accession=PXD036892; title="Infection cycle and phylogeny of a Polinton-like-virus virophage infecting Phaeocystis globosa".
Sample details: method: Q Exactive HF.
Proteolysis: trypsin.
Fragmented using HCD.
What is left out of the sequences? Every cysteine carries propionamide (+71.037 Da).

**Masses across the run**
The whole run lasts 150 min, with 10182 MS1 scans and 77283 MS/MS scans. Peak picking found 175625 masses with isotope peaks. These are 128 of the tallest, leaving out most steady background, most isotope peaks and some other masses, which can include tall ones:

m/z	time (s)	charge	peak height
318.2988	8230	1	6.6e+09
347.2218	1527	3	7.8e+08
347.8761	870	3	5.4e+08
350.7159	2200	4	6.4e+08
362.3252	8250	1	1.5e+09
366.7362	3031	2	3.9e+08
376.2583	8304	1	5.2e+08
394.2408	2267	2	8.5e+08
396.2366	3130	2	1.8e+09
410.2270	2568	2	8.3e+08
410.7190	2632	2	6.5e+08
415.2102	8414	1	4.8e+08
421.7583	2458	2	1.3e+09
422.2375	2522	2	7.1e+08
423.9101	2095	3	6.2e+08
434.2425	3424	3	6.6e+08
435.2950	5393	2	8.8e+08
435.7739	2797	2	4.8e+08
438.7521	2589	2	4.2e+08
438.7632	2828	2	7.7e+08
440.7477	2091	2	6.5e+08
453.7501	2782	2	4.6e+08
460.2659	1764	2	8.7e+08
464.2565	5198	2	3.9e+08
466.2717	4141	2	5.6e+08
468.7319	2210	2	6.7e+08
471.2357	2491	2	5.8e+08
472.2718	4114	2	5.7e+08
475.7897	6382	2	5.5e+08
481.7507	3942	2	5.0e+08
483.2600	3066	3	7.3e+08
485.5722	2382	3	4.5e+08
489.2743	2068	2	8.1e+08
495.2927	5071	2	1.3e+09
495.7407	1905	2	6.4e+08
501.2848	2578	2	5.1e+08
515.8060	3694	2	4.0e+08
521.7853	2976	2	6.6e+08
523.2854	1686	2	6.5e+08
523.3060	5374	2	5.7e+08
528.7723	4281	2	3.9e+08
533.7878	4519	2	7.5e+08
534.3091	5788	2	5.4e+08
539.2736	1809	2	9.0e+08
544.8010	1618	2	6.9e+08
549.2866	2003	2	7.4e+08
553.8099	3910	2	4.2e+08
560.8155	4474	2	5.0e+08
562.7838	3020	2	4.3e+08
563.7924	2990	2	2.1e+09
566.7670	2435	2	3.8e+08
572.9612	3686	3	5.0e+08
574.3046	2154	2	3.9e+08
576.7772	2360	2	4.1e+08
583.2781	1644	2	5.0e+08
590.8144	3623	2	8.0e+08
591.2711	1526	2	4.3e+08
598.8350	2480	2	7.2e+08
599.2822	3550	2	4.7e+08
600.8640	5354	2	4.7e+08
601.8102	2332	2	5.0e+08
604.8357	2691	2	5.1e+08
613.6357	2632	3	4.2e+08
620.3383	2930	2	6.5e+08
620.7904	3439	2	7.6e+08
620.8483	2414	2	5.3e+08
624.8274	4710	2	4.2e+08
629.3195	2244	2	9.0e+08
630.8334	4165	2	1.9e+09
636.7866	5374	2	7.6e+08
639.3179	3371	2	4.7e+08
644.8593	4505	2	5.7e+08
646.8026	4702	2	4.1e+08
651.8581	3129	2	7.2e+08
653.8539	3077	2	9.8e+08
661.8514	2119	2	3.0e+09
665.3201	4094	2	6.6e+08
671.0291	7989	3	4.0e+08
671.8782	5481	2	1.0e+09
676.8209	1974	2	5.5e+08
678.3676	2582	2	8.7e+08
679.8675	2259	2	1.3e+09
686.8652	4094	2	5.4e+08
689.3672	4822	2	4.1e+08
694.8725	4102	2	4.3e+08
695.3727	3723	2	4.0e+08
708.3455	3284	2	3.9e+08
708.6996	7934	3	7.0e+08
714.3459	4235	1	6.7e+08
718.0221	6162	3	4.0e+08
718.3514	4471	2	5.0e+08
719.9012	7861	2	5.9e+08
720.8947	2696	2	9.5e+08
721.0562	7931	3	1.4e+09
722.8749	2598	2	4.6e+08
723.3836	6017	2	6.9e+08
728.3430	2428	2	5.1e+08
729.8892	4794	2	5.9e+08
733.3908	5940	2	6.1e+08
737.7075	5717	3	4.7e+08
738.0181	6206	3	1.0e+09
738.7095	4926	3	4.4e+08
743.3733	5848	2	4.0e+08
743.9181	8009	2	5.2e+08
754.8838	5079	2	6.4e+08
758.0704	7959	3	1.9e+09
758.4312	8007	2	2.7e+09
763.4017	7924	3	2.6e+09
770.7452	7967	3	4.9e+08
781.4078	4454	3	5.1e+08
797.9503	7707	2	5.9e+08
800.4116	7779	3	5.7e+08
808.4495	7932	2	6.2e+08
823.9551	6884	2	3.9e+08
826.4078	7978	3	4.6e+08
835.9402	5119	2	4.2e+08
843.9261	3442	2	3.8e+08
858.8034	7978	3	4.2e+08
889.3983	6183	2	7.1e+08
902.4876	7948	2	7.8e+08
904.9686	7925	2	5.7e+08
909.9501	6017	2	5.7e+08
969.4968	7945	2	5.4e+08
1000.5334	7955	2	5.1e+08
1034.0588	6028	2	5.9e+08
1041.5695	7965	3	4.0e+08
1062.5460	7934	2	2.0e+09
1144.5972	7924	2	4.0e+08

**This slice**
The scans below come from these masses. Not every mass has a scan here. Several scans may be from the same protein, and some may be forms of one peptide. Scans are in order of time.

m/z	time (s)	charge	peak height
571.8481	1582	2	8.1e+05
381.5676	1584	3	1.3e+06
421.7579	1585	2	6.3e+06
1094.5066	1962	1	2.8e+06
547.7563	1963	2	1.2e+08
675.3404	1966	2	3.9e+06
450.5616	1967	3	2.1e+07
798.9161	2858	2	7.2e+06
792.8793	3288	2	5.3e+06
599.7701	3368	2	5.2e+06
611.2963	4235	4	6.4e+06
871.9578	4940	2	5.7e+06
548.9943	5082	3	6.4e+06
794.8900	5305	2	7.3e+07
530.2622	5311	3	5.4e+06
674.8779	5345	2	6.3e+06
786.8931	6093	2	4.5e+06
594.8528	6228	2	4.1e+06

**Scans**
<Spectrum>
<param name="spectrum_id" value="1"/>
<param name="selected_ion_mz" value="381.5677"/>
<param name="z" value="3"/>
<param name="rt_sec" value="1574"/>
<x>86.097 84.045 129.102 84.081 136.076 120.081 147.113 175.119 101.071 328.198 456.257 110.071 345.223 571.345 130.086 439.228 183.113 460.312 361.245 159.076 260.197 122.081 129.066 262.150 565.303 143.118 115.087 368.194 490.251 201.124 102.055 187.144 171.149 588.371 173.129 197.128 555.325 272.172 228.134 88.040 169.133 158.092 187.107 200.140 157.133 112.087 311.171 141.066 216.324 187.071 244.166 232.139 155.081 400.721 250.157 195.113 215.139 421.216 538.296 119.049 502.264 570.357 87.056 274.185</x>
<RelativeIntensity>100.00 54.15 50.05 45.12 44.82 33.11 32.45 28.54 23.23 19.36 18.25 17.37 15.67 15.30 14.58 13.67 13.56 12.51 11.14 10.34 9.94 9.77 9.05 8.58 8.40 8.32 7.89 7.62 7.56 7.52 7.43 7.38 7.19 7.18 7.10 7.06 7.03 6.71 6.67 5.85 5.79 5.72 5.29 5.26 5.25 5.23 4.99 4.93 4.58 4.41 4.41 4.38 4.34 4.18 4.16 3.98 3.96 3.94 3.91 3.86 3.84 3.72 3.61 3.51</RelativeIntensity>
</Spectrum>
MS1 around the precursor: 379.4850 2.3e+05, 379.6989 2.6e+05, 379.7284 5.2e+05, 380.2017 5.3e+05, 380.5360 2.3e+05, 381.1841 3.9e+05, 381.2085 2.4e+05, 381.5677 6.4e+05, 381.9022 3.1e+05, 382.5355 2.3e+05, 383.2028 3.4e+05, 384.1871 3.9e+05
Peaks accounted for:
147.113: y1+
260.197: y2+
361.245: y3+
460.312: y4+
588.371: y5+
328.198: b4+
456.257: b5+
555.325: b6+
129.102: y1-H2O+
130.086: y1-NH3+
570.357: y5-H2O+
571.345: y5-NH3+
120.081: b3-H2O++
311.171: b4-NH3+
439.228: b5-NH3+
538.296: b6-NH3+
84.045: Imm-Q-NH3
84.081: Imm-K-NH3
86.097: Imm-L/I
101.071: Imm-Q
Assignment: KGAAQVQVTIK [confident]
Source protein: Uncharacterized protein (PANT1444_LOCUS8234, A0A7S0EHI6, Phaeocystis antarctica)

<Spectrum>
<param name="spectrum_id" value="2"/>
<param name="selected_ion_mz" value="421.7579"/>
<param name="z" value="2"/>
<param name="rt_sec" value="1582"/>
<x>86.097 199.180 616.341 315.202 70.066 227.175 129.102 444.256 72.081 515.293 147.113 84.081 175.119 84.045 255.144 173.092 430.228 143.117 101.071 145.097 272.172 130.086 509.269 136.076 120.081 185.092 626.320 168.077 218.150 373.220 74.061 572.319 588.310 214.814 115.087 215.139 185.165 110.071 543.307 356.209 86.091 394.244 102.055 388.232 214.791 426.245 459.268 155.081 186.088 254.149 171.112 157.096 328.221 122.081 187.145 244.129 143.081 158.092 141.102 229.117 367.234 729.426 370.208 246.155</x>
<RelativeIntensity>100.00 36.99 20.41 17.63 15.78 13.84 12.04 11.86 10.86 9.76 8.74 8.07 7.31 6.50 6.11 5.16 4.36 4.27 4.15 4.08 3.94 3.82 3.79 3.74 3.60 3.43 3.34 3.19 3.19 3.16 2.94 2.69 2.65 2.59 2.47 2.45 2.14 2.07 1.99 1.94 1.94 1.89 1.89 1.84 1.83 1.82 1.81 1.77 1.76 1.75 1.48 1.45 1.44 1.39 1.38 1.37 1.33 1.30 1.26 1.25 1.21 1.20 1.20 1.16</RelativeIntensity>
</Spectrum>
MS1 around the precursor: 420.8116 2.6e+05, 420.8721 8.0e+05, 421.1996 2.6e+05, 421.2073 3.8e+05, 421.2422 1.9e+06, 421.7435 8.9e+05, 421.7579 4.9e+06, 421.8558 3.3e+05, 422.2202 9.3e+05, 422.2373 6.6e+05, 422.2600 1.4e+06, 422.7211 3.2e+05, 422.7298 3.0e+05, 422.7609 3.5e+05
Peaks accounted for: none made
Assignment: unknown

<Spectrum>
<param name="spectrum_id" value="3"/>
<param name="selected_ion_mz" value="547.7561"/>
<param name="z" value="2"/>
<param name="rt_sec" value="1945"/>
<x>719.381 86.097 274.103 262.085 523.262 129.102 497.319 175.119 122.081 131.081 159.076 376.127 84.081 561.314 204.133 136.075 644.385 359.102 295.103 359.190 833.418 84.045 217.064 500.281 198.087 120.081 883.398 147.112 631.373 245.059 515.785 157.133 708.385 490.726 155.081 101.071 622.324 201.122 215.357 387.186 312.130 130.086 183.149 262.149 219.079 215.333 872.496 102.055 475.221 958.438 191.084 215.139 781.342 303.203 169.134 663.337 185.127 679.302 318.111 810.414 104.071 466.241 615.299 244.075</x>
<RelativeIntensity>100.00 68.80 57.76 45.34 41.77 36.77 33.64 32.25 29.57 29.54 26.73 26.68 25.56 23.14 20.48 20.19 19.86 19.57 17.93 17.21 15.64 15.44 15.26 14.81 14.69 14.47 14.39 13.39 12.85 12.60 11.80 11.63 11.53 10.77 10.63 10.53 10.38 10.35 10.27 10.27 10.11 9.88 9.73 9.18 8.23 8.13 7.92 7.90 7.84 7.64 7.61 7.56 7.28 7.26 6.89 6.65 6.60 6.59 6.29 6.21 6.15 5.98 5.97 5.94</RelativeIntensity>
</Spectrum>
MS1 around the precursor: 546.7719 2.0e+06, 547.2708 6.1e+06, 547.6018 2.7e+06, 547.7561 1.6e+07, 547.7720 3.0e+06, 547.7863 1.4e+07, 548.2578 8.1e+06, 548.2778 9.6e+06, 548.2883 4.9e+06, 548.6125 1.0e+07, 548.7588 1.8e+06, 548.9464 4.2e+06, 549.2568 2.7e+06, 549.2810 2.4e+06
Peaks accounted for:
175.119: y1+
262.149: y2+
466.241: y4+
523.262: y5+
622.324: y6+
719.381: y7+
833.418: y8+
262.085: b2+
376.127: b3+
198.087: b2-CH4SO+
244.075: b2-H2O+
245.059: b2-NH3+
312.130: b3-CH4SO+
359.102: b3-NH3+
120.081: Imm-F
Assignment: M(ox)NNPVGGFSR [confident]
Source protein: Ribosomal protein L30 ferredoxin-like fold domain-containing protein (PCOR1465_LOCUS1359, A0A6T5UV82, Phaeocystis cordata)

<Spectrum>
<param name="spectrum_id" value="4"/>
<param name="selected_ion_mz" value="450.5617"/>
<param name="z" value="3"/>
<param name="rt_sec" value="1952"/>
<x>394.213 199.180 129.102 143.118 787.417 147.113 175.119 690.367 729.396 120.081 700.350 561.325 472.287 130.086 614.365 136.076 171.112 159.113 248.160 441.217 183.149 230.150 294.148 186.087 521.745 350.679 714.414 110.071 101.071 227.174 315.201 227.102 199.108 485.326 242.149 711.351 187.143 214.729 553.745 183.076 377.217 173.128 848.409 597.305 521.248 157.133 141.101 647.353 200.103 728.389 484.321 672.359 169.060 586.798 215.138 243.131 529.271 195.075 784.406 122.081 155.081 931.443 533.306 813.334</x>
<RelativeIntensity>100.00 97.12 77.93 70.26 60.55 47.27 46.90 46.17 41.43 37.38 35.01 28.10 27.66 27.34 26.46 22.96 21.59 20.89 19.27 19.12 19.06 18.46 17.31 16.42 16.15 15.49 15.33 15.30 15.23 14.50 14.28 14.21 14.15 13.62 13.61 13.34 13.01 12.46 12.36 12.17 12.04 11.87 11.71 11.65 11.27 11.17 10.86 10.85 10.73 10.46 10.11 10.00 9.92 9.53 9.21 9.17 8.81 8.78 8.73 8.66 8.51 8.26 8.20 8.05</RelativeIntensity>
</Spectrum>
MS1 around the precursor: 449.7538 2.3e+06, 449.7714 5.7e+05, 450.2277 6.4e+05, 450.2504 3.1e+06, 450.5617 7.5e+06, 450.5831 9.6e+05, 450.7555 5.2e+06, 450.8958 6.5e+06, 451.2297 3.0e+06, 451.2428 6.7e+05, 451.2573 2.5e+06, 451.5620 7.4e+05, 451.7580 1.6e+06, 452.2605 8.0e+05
Peaks accounted for:
147.113: y1+
294.148: y2+
441.217: y3+
597.305: y5+
711.351: y6+
848.409: y7+
227.174: b2+
129.102: y1-H2O+
130.086: y1-NH3+
230.150: y2-CH4SO+
377.217: y3-CH4SO+
533.306: y5-CH4SO+
647.353: y6-CH4SO+
784.406: y7-CH4SO+
931.443: y8-CH4SO+
553.745: y9-NH3++
199.180: a2+
101.071: Imm-Q
110.071: Imm-H
120.081: Imm-F
Assignment: LLQM(ox)HNGVFM(ox)K [confident]
Source protein: Ribosomal protein L30 ferredoxin-like fold domain-containing protein (PCOR1465_LOCUS1359, A0A6T5UV82, Phaeocystis cordata)

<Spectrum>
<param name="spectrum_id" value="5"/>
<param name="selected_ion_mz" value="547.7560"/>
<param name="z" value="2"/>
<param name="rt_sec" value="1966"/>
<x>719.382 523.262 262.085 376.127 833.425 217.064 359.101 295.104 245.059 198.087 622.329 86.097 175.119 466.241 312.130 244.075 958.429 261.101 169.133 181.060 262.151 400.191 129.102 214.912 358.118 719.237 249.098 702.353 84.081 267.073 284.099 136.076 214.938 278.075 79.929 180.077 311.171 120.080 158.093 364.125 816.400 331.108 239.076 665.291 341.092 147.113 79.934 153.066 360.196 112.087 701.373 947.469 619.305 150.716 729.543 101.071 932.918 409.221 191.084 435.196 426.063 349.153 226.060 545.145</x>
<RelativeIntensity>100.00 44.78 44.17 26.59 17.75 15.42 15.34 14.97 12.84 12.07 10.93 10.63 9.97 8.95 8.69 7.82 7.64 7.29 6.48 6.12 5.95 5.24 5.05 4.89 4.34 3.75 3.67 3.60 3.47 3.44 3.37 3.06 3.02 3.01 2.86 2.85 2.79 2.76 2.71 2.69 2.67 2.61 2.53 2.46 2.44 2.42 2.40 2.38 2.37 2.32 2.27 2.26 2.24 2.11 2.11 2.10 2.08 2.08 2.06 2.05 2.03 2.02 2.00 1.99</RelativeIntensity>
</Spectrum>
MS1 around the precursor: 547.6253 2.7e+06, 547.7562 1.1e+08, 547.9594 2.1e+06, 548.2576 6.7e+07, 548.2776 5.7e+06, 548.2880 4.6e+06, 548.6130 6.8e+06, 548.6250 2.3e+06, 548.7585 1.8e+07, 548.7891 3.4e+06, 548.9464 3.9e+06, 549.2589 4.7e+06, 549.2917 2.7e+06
Same precursor as scan 3 and at about the same time. Shared peaks include that scan's b3+, y1+, y2+, y4+, y5+, y6+, y7+ and y8+.
Peaks accounted for:
175.119: y1+
262.151: y2+
409.221: y3+
466.241: y4+
523.262: y5+
622.329: y6+
719.382: y7+
360.196: y7++
833.425: y8+
947.469: y9+
262.085: b2+
376.127: b3+
158.093: y1-NH3+
701.373: y7-H2O+
702.353: y7-NH3+
816.400: y8-NH3+
198.087: b2-CH4SO+
244.075: b2-H2O+
245.059: b2-NH3+
312.130: b3-CH4SO+
358.118: b3-H2O+
359.101: b3-NH3+
311.171: internal NPV
349.153: internal GGFS
112.087: Imm-R-NH3
120.080: Imm-F
Assignment: M(ox)NNPVGGFSR [confident]
Source protein: Ribosomal protein L30 ferredoxin-like fold domain-containing protein (PCOR1465_LOCUS1359, A0A6T5UV82, Phaeocystis cordata)

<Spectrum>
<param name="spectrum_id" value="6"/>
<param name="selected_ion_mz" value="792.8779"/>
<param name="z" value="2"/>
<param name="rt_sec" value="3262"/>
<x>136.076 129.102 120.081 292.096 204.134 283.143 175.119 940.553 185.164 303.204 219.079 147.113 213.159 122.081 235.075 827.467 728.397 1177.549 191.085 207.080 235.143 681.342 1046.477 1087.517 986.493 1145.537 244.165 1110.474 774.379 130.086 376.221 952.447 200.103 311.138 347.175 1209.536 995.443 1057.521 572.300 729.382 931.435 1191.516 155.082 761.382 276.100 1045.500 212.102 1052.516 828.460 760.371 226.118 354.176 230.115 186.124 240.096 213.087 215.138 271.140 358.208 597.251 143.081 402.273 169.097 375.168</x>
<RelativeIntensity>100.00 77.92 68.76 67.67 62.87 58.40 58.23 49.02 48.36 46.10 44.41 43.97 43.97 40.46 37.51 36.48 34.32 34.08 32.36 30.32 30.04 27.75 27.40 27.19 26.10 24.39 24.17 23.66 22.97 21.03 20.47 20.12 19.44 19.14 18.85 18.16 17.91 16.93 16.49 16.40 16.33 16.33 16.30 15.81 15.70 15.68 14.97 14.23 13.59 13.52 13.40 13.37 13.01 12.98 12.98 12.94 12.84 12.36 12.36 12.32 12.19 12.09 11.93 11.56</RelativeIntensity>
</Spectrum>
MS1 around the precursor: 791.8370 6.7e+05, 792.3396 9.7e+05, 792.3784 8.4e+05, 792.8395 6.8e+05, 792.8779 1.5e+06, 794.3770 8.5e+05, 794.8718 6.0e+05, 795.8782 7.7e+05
Peaks accounted for:
175.119: y1+
597.251: y4+
995.443: y8+
1110.474: y9+
1209.536: y10+
213.159: b2+
376.221: b3+
761.382: b7+
931.435: y8-CH4SO+
1145.537: y10-CH4SO+
1191.516: y10-H2O+
358.208: b3-H2O+
572.300: b5-H2O+
185.164: a2+
375.168: internal NLM(ox)
136.076: Imm-Y
Assignment: VIYVDGNNLM(ox)M(ox)QR [confident]
Source protein: Uncharacterized protein (PANT1444_LOCUS11756, A0A7S0EQA1, Phaeocystis antarctica)

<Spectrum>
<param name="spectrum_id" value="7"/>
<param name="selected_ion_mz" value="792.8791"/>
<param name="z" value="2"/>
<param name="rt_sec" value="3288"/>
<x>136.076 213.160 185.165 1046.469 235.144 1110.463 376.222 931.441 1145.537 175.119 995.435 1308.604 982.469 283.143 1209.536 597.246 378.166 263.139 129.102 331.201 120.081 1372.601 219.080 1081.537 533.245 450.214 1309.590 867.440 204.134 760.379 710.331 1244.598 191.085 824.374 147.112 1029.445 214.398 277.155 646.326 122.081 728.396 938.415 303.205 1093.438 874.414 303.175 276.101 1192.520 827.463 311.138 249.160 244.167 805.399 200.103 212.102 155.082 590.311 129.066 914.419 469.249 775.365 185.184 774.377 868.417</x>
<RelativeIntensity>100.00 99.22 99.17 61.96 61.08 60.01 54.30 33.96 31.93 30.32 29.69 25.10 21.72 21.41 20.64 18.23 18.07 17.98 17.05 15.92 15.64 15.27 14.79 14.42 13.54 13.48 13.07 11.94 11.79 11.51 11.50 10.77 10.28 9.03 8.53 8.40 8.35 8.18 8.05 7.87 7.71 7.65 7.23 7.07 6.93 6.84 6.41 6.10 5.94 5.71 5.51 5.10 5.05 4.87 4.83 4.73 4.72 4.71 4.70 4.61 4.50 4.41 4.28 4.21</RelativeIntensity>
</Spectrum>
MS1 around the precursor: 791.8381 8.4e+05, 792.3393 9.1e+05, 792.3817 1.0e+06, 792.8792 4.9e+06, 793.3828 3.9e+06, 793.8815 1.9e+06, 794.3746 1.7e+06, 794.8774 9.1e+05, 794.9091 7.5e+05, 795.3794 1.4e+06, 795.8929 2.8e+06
The same precursor as scan 6 and at about the same time. Recurring here: that scan's b2+, b3+, y1+, y4+, y8+, y9+ and y10+.
Peaks accounted for:
175.119: y1+
303.175: y2+
450.214: y3+
597.246: y4+
710.331: y5+
824.374: y6+
938.415: y7+
995.435: y8+
1110.463: y9+
1209.536: y10+
1372.601: y11+
213.160: b2+
376.222: b3+
590.311: b5+
533.245: y4-CH4SO+
760.379: y6-CH4SO+
874.414: y7-CH4SO+
931.441: y8-CH4SO+
1046.469: y9-CH4SO+
1093.438: y9-NH3+
1145.537: y10-CH4SO+
1308.604: y11-CH4SO+
185.165: a2+
235.144: internal YV-CO
249.160: internal IY-CO
263.139: internal YV
276.101: internal M(ox)Q
277.155: internal IY
378.166: internal YVD
136.076: Imm-Y
Assignment: VIYVDGNNLM(ox)M(ox)QR [confident]
Source protein: Uncharacterized protein (PANT1444_LOCUS11756, A0A7S0EQA1, Phaeocystis antarctica)

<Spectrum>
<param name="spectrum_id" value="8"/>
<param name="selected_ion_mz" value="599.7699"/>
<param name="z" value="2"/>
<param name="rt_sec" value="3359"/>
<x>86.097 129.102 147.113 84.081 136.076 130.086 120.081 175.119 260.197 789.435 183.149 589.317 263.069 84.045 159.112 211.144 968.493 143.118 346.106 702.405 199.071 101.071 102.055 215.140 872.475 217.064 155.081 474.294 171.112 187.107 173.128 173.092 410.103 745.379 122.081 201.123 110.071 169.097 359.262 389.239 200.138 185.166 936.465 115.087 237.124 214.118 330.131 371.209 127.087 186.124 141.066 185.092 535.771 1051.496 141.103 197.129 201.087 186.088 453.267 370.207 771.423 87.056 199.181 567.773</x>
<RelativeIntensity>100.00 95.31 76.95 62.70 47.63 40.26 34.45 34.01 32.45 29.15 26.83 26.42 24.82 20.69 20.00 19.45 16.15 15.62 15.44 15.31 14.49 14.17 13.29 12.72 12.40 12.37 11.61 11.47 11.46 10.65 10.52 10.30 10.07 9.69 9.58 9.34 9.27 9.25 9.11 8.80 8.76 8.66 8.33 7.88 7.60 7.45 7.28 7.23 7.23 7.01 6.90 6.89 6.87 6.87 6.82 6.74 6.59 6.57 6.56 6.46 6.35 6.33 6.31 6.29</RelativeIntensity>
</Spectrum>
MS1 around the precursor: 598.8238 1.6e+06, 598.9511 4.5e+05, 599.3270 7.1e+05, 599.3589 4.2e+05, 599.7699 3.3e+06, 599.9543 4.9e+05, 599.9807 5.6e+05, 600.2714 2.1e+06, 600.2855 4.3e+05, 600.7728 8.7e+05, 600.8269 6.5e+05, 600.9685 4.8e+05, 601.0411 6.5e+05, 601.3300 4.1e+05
Peaks accounted for:
147.113: y1+
260.197: y2+
359.262: y3+
474.294: y4+
589.317: y5+
702.405: y6+
789.435: y7+
936.465: y8+
1051.496: y9+
263.069: b2+
410.103: b3+
129.102: y1-H2O+
130.086: y1-NH3+
771.423: y7-H2O+
872.475: y8-CH4SO+
199.071: b2-CH4SO+
346.106: b3-CH4SO+
567.773: precursor-CH4SO++
330.131: internal DDV
84.081: Imm-K-NH3
86.097: Imm-L/I
Assignment: M(ox)DM(ox)SLDDVIK [confident]
Source protein: Uncharacterized protein (PANT1444_LOCUS8234, A0A7S0EHI6, Phaeocystis antarctica)

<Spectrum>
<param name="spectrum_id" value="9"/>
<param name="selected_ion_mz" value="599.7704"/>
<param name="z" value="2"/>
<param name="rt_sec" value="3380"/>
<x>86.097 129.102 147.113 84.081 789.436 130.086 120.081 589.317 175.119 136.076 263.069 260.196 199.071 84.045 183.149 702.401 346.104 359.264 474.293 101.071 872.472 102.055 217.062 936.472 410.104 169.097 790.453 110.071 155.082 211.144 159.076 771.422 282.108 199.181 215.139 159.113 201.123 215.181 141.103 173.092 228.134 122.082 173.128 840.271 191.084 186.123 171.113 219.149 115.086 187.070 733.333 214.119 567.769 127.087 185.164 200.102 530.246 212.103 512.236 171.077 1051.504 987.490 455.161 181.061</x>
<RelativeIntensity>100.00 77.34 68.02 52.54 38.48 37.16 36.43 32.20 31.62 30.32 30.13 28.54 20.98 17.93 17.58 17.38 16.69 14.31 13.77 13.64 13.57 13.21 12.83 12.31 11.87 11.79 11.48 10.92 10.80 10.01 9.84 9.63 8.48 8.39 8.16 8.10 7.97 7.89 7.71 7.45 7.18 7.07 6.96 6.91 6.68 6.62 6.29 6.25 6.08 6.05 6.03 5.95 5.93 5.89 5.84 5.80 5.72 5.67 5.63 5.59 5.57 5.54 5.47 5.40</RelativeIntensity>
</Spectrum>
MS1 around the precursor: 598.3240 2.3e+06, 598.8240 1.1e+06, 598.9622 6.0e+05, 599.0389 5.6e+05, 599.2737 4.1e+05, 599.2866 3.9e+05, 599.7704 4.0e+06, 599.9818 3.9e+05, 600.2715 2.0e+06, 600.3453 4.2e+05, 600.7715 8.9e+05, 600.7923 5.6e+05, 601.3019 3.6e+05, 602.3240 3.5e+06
Same precursor as scan 8 and at about the same time. Recurring here: that scan's y2+, y3+, y4+, y5+, y6+, y7+, y8+ and y9+.
Peaks accounted for:
147.113: y1+
260.196: y2+
359.264: y3+
474.293: y4+
589.317: y5+
702.401: y6+
789.436: y7+
936.472: y8+
1051.504: y9+
263.069: b2+
410.104: b3+
840.271: b7+
129.102: y1-H2O+
130.086: y1-NH3+
771.422: y7-H2O+
872.472: y8-CH4SO+
199.071: b2-CH4SO+
346.104: b3-CH4SO+
567.769: precursor-CH4SO++
173.128: internal SL-CO
201.123: internal SL
84.081: Imm-K-NH3
86.097: Imm-L/I
Assignment: M(ox)DM(ox)SLDDVIK [confident]
Source protein: Uncharacterized protein (PANT1444_LOCUS8234, A0A7S0EHI6, Phaeocystis antarctica)

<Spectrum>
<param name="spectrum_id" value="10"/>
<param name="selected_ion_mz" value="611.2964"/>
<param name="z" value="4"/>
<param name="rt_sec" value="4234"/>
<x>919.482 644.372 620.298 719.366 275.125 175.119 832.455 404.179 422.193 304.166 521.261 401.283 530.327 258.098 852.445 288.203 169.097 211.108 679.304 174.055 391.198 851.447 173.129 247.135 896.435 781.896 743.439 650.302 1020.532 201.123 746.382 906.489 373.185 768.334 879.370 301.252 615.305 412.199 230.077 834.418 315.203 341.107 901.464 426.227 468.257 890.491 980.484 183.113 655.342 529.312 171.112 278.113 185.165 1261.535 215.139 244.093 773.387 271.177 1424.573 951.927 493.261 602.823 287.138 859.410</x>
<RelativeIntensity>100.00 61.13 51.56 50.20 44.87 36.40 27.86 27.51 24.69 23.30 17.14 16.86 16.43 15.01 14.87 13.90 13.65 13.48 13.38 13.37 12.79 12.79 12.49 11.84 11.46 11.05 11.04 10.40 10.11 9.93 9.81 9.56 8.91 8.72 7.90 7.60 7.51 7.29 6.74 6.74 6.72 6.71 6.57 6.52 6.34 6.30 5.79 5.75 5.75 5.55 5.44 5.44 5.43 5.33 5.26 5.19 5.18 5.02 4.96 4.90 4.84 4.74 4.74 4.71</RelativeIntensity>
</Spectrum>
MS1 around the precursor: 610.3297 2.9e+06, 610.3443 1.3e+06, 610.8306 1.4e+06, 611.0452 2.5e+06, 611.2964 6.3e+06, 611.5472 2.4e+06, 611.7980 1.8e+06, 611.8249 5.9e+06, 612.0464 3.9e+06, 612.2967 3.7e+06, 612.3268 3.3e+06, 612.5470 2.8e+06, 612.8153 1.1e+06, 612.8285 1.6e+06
Peaks accounted for:
175.119: y1+
288.203: y2+
401.283: y3+
530.327: y4+
644.372: y5+
743.439: y6+
746.382: y12++
781.896: y13++
896.435: y16++
275.125: b2+
422.193: b3+
521.261: b4+
650.302: b5+
879.370: b8+
768.334: b14++
271.177: y2-NH3+
773.387: y13-NH3++
859.410: y15-NH3++
404.179: b3-H2O+
230.077: internal GGD
244.093: internal EGG
Assignment: HHFVEGGDAGNREEYVNELIR isolated at M+1 [confident]
Source protein: Ribosomal protein L30 ferredoxin-like fold domain-containing protein (PCOR1465_LOCUS1359, A0A6T5UV82, Phaeocystis cordata)

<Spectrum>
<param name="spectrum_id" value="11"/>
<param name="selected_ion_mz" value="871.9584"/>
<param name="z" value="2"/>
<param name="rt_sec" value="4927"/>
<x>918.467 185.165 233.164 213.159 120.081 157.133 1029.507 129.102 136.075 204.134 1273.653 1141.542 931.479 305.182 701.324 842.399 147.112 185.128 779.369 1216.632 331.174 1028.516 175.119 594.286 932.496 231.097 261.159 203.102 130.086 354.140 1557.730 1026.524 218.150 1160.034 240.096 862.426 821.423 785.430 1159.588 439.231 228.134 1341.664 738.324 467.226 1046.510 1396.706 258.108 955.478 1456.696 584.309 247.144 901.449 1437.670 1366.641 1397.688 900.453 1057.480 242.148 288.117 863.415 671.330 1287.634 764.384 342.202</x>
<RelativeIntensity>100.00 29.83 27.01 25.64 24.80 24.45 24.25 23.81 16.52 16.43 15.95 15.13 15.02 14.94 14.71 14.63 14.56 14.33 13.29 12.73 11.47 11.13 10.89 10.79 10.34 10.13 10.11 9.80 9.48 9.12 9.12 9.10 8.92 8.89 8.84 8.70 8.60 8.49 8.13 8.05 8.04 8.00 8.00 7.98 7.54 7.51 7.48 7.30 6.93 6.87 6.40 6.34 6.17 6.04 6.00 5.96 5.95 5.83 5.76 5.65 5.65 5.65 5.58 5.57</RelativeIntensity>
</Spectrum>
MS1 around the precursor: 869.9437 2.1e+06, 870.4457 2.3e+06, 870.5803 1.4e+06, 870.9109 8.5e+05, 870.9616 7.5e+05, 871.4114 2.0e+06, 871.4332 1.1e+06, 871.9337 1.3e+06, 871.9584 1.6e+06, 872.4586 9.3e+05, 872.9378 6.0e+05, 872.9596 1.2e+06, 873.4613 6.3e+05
Peaks accounted for:
147.112: y1+
218.150: y2+
594.286: y5+
764.384: y7+
821.423: y8+
918.467: y9+
1216.632: y12+
1273.653: y13+
342.202: b3+
584.309: b6+
129.102: y1-H2O+
130.086: y1-NH3+
900.453: y9-H2O+
901.449: y9-NH3+
1028.516: y10-H2O+
1029.507: y10-NH3+
228.134: internal GGL
439.231: internal PGGLN
120.081: Imm-F
Assignment: VVE(me)QGGLQPGGLNFDAK [doubtful]
Source protein: Xylose isomerase (PANT1444_LOCUS14237, A0A7S0HR57, Phaeocystis antarctica), if the peptide is right

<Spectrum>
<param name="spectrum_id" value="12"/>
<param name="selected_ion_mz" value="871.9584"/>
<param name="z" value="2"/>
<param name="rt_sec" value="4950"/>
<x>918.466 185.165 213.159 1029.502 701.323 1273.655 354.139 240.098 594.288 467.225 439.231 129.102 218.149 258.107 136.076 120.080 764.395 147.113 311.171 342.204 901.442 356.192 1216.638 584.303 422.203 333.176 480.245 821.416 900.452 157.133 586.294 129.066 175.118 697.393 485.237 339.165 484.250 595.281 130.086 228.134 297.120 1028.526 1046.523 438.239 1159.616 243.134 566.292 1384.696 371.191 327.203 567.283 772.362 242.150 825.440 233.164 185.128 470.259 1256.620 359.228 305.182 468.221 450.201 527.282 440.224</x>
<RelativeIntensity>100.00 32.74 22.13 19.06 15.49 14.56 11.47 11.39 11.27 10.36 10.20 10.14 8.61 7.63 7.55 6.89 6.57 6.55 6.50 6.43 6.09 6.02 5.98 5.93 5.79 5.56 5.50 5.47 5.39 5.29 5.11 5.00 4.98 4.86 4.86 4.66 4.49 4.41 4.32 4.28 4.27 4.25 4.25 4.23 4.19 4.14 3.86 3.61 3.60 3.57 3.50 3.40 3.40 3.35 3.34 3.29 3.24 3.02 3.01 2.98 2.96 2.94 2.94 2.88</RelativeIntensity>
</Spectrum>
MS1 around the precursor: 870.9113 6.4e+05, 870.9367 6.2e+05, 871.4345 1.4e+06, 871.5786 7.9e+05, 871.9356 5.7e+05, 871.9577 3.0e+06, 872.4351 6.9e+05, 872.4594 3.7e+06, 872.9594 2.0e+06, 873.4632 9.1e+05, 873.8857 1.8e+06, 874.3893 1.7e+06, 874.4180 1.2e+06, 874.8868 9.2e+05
Peaks accounted for: none made
Assignment: no confident match

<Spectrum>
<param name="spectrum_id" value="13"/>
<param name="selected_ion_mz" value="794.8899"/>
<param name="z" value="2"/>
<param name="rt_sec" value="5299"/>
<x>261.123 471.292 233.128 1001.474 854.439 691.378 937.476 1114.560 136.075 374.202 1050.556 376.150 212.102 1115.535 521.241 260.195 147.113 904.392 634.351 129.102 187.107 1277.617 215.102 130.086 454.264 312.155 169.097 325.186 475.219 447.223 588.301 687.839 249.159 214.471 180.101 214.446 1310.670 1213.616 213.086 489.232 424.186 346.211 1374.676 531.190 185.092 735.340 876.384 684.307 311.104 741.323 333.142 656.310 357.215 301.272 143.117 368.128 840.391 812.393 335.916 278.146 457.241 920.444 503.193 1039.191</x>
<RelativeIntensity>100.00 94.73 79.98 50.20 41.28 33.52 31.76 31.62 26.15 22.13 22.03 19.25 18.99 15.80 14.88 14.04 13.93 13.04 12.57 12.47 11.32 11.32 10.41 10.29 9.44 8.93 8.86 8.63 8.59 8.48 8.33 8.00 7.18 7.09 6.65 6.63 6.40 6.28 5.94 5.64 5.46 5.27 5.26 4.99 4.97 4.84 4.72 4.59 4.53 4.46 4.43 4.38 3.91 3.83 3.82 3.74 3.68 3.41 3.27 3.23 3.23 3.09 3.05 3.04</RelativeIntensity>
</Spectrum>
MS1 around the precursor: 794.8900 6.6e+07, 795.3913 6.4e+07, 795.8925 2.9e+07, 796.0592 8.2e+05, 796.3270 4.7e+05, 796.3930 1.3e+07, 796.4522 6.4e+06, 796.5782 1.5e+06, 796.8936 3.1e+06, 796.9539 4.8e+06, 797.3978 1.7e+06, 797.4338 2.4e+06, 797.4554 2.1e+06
Peaks accounted for:
147.113: y1+
260.195: y2+
471.292: y4+
634.351: y5+
691.378: y6+
854.439: y7+
1001.474: y8+
1114.560: y9+
1277.617: y10+
1374.676: y11+
687.839: y11++
215.102: b2+
312.155: b3+
475.219: b4+
588.301: b5+
735.340: b6+
129.102: y1-H2O+
130.086: y1-NH3+
357.215: y3-NH3+
454.264: y4-NH3+
937.476: y8-CH4SO+
1050.556: y9-CH4SO+
1213.616: y10-CH4SO+
1310.670: y11-CH4SO+
187.107: a2+
447.223: a4+
185.092: internal DP-CO
212.102: internal PN
213.086: internal DP
233.128: internal PY-CO
261.123: internal PY
311.104: internal M(ox)Y
325.186: internal PNL
368.128: internal M(ox)YG
376.150: internal DPY
424.186: internal YIM(ox)
489.232: internal DPYI
521.241: internal PYIM(ox)
531.190: internal M(ox)YGY
684.307: internal PYIM(ox)Y
741.323: internal PYIM(ox)YG
136.075: Imm-Y
Assignment: VDPYIM(ox)YGYPNLK [confident]
Source protein: Ribosomal protein L30 ferredoxin-like fold domain-containing protein (PCOR1465_LOCUS1359, A0A6T5UV82, Phaeocystis cordata)

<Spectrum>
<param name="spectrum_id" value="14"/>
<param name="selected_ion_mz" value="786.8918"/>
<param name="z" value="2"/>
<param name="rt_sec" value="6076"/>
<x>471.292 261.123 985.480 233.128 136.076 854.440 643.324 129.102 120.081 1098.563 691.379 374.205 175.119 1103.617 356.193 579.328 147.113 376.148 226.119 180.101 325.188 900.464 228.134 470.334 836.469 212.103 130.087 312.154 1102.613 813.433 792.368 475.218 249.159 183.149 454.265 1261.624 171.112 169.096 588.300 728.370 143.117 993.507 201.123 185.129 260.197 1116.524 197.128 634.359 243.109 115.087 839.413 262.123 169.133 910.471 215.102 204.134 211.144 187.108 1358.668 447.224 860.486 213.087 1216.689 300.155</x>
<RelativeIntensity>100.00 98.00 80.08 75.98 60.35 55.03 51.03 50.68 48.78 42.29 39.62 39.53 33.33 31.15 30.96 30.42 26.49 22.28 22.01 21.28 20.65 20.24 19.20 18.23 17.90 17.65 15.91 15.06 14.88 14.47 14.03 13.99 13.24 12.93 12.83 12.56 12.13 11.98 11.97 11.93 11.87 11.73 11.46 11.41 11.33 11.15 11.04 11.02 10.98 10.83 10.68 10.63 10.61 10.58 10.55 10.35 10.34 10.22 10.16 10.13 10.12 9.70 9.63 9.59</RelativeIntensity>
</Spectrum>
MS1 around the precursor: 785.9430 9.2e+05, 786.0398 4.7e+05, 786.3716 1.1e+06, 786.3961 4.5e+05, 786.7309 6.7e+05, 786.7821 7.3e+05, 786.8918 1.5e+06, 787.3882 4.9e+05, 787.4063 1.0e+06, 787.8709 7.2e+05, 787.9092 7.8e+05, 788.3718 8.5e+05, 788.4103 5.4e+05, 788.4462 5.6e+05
Compared with scan 13, the neutral mass is about 16.00 Da lighter. The peaks in common include that scan's b4+, b5+, y1+, y2+, y4+, y5+, y6+ and y7+. Moved by the same mass: that scan's y8+ to 985.480, y9+ to 1098.563, y10+ to 1261.624, y11+ to 1358.668.
Peaks accounted for:
147.113: y1+
260.197: y2+
471.292: y4+
634.359: y5+
691.379: y6+
854.440: y7+
985.480: y8+
1098.563: y9+
1261.624: y10+
1358.668: y11+
215.102: b2+
312.154: b3+
475.218: b4+
588.300: b5+
129.102: y1-H2O+
130.087: y1-NH3+
454.265: y4-NH3+
187.108: a2+
447.224: a4+
325.188: internal PNL
374.205: internal PYI
376.148: internal DPY
136.076: Imm-Y
Assignment: VDPYIMYGYPNLK [confident]
Source protein: Ribosomal protein L30 ferredoxin-like fold domain-containing protein (PCOR1465_LOCUS1359, A0A6T5UV82, Phaeocystis cordata)

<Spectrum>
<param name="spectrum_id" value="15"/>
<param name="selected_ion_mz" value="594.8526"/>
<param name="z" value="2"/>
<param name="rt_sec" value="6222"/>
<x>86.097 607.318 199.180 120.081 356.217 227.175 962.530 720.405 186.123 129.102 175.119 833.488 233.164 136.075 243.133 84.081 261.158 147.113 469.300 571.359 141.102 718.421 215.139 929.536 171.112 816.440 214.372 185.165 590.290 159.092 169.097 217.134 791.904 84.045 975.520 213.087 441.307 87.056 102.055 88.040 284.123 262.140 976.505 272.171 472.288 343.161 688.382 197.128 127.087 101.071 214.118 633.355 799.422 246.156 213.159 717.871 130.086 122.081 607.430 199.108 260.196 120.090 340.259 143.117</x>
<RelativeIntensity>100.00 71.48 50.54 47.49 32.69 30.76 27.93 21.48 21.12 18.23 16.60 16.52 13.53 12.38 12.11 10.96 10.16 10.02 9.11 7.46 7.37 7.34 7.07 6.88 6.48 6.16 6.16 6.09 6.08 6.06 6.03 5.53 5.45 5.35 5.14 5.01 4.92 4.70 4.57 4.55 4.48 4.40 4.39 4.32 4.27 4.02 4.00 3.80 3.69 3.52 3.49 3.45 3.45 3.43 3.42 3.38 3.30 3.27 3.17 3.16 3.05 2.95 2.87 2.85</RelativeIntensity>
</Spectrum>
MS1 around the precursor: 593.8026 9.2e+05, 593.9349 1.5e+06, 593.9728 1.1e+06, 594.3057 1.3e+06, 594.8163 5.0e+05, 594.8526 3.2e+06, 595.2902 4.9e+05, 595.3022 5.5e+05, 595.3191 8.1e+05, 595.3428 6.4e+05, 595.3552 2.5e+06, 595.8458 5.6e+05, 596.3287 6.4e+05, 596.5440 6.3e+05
Peaks accounted for: none made
Assignment: none found

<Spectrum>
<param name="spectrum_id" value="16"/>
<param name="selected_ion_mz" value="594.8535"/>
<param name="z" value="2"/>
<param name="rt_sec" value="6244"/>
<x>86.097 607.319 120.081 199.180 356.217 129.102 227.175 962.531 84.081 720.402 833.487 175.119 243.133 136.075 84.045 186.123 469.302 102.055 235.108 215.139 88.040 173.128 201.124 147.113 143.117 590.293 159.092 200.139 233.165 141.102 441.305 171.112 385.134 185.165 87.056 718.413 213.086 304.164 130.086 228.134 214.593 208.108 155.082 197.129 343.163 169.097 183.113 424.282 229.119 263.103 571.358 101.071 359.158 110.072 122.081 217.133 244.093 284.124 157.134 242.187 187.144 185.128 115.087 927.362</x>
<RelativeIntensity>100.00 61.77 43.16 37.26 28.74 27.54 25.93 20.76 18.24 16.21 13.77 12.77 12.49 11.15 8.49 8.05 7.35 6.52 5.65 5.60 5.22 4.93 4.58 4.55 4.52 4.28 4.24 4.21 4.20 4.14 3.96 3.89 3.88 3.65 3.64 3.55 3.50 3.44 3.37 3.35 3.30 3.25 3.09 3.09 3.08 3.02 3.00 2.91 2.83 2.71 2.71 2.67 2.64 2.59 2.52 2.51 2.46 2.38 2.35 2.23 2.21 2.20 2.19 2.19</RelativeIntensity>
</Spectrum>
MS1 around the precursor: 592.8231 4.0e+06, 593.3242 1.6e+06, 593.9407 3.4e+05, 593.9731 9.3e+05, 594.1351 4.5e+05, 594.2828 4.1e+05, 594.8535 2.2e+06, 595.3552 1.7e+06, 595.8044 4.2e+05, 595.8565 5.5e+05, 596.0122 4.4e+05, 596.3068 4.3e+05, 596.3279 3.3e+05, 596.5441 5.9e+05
Peaks accounted for: none made
Assignment: unassigned

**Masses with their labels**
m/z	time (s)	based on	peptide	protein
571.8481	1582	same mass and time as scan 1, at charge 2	KGAAQVQVTIK	Uncharacterized protein (A0A7S0EHI6)
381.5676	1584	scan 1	KGAAQVQVTIK	Uncharacterized protein (A0A7S0EHI6)
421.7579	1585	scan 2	unknown	-
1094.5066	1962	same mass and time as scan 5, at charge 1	M(ox)NNPVGGFSR	Ribosomal protein L30 ferredoxin-like fold domain-containing protein (A0A6T5UV82)
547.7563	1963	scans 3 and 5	M(ox)NNPVGGFSR	Ribosomal protein L30 ferredoxin-like fold domain-containing protein (A0A6T5UV82)
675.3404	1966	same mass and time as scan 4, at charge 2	LLQM(ox)HNGVFM(ox)K	Ribosomal protein L30 ferredoxin-like fold domain-containing protein (A0A6T5UV82)
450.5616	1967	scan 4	LLQM(ox)HNGVFM(ox)K	Ribosomal protein L30 ferredoxin-like fold domain-containing protein (A0A6T5UV82)
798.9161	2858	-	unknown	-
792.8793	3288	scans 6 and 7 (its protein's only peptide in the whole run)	VIYVDGNNLM(ox)M(ox)QR	Uncharacterized protein (A0A7S0EQA1) (rests on one peptide)
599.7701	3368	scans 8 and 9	M(ox)DM(ox)SLDDVIK	Uncharacterized protein (A0A7S0EHI6)
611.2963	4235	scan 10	HHFVEGGDAGNREEYVNELIR isolated at M+1	Ribosomal protein L30 ferredoxin-like fold domain-containing protein (A0A6T5UV82)
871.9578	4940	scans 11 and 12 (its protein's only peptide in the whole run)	VVE(me)QGGLQPGGLNFDAK (only a guess)	Xylose isomerase (A0A7S0HR57), if the peptide is right (rests on one peptide)
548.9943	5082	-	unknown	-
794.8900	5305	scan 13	VDPYIM(ox)YGYPNLK	Ribosomal protein L30 ferredoxin-like fold domain-containing protein (A0A6T5UV82)
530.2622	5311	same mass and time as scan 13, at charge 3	VDPYIM(ox)YGYPNLK	Ribosomal protein L30 ferredoxin-like fold domain-containing protein (A0A6T5UV82)
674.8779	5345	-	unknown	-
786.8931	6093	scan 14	VDPYIMYGYPNLK	Ribosomal protein L30 ferredoxin-like fold domain-containing protein (A0A6T5UV82)
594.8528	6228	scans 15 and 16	unknown	-

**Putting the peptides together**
- Scans 1, 8 and 9: 2 peptides of Uncharacterized protein (PANT1444_LOCUS8234, A0A7S0EHI6, Phaeocystis antarctica). These scans cover residues 20-29 and 153-163 of its 287 residues.
- Scans 3, 4, 5, 10, 13 and 14: 4 peptides of Ribosomal protein L30 ferredoxin-like fold domain-containing protein (PCOR1465_LOCUS1359, A0A6T5UV82, Phaeocystis cordata). These scans cover residues 111-121, 133-145, 213-222 and 225-245 of its 248 residues.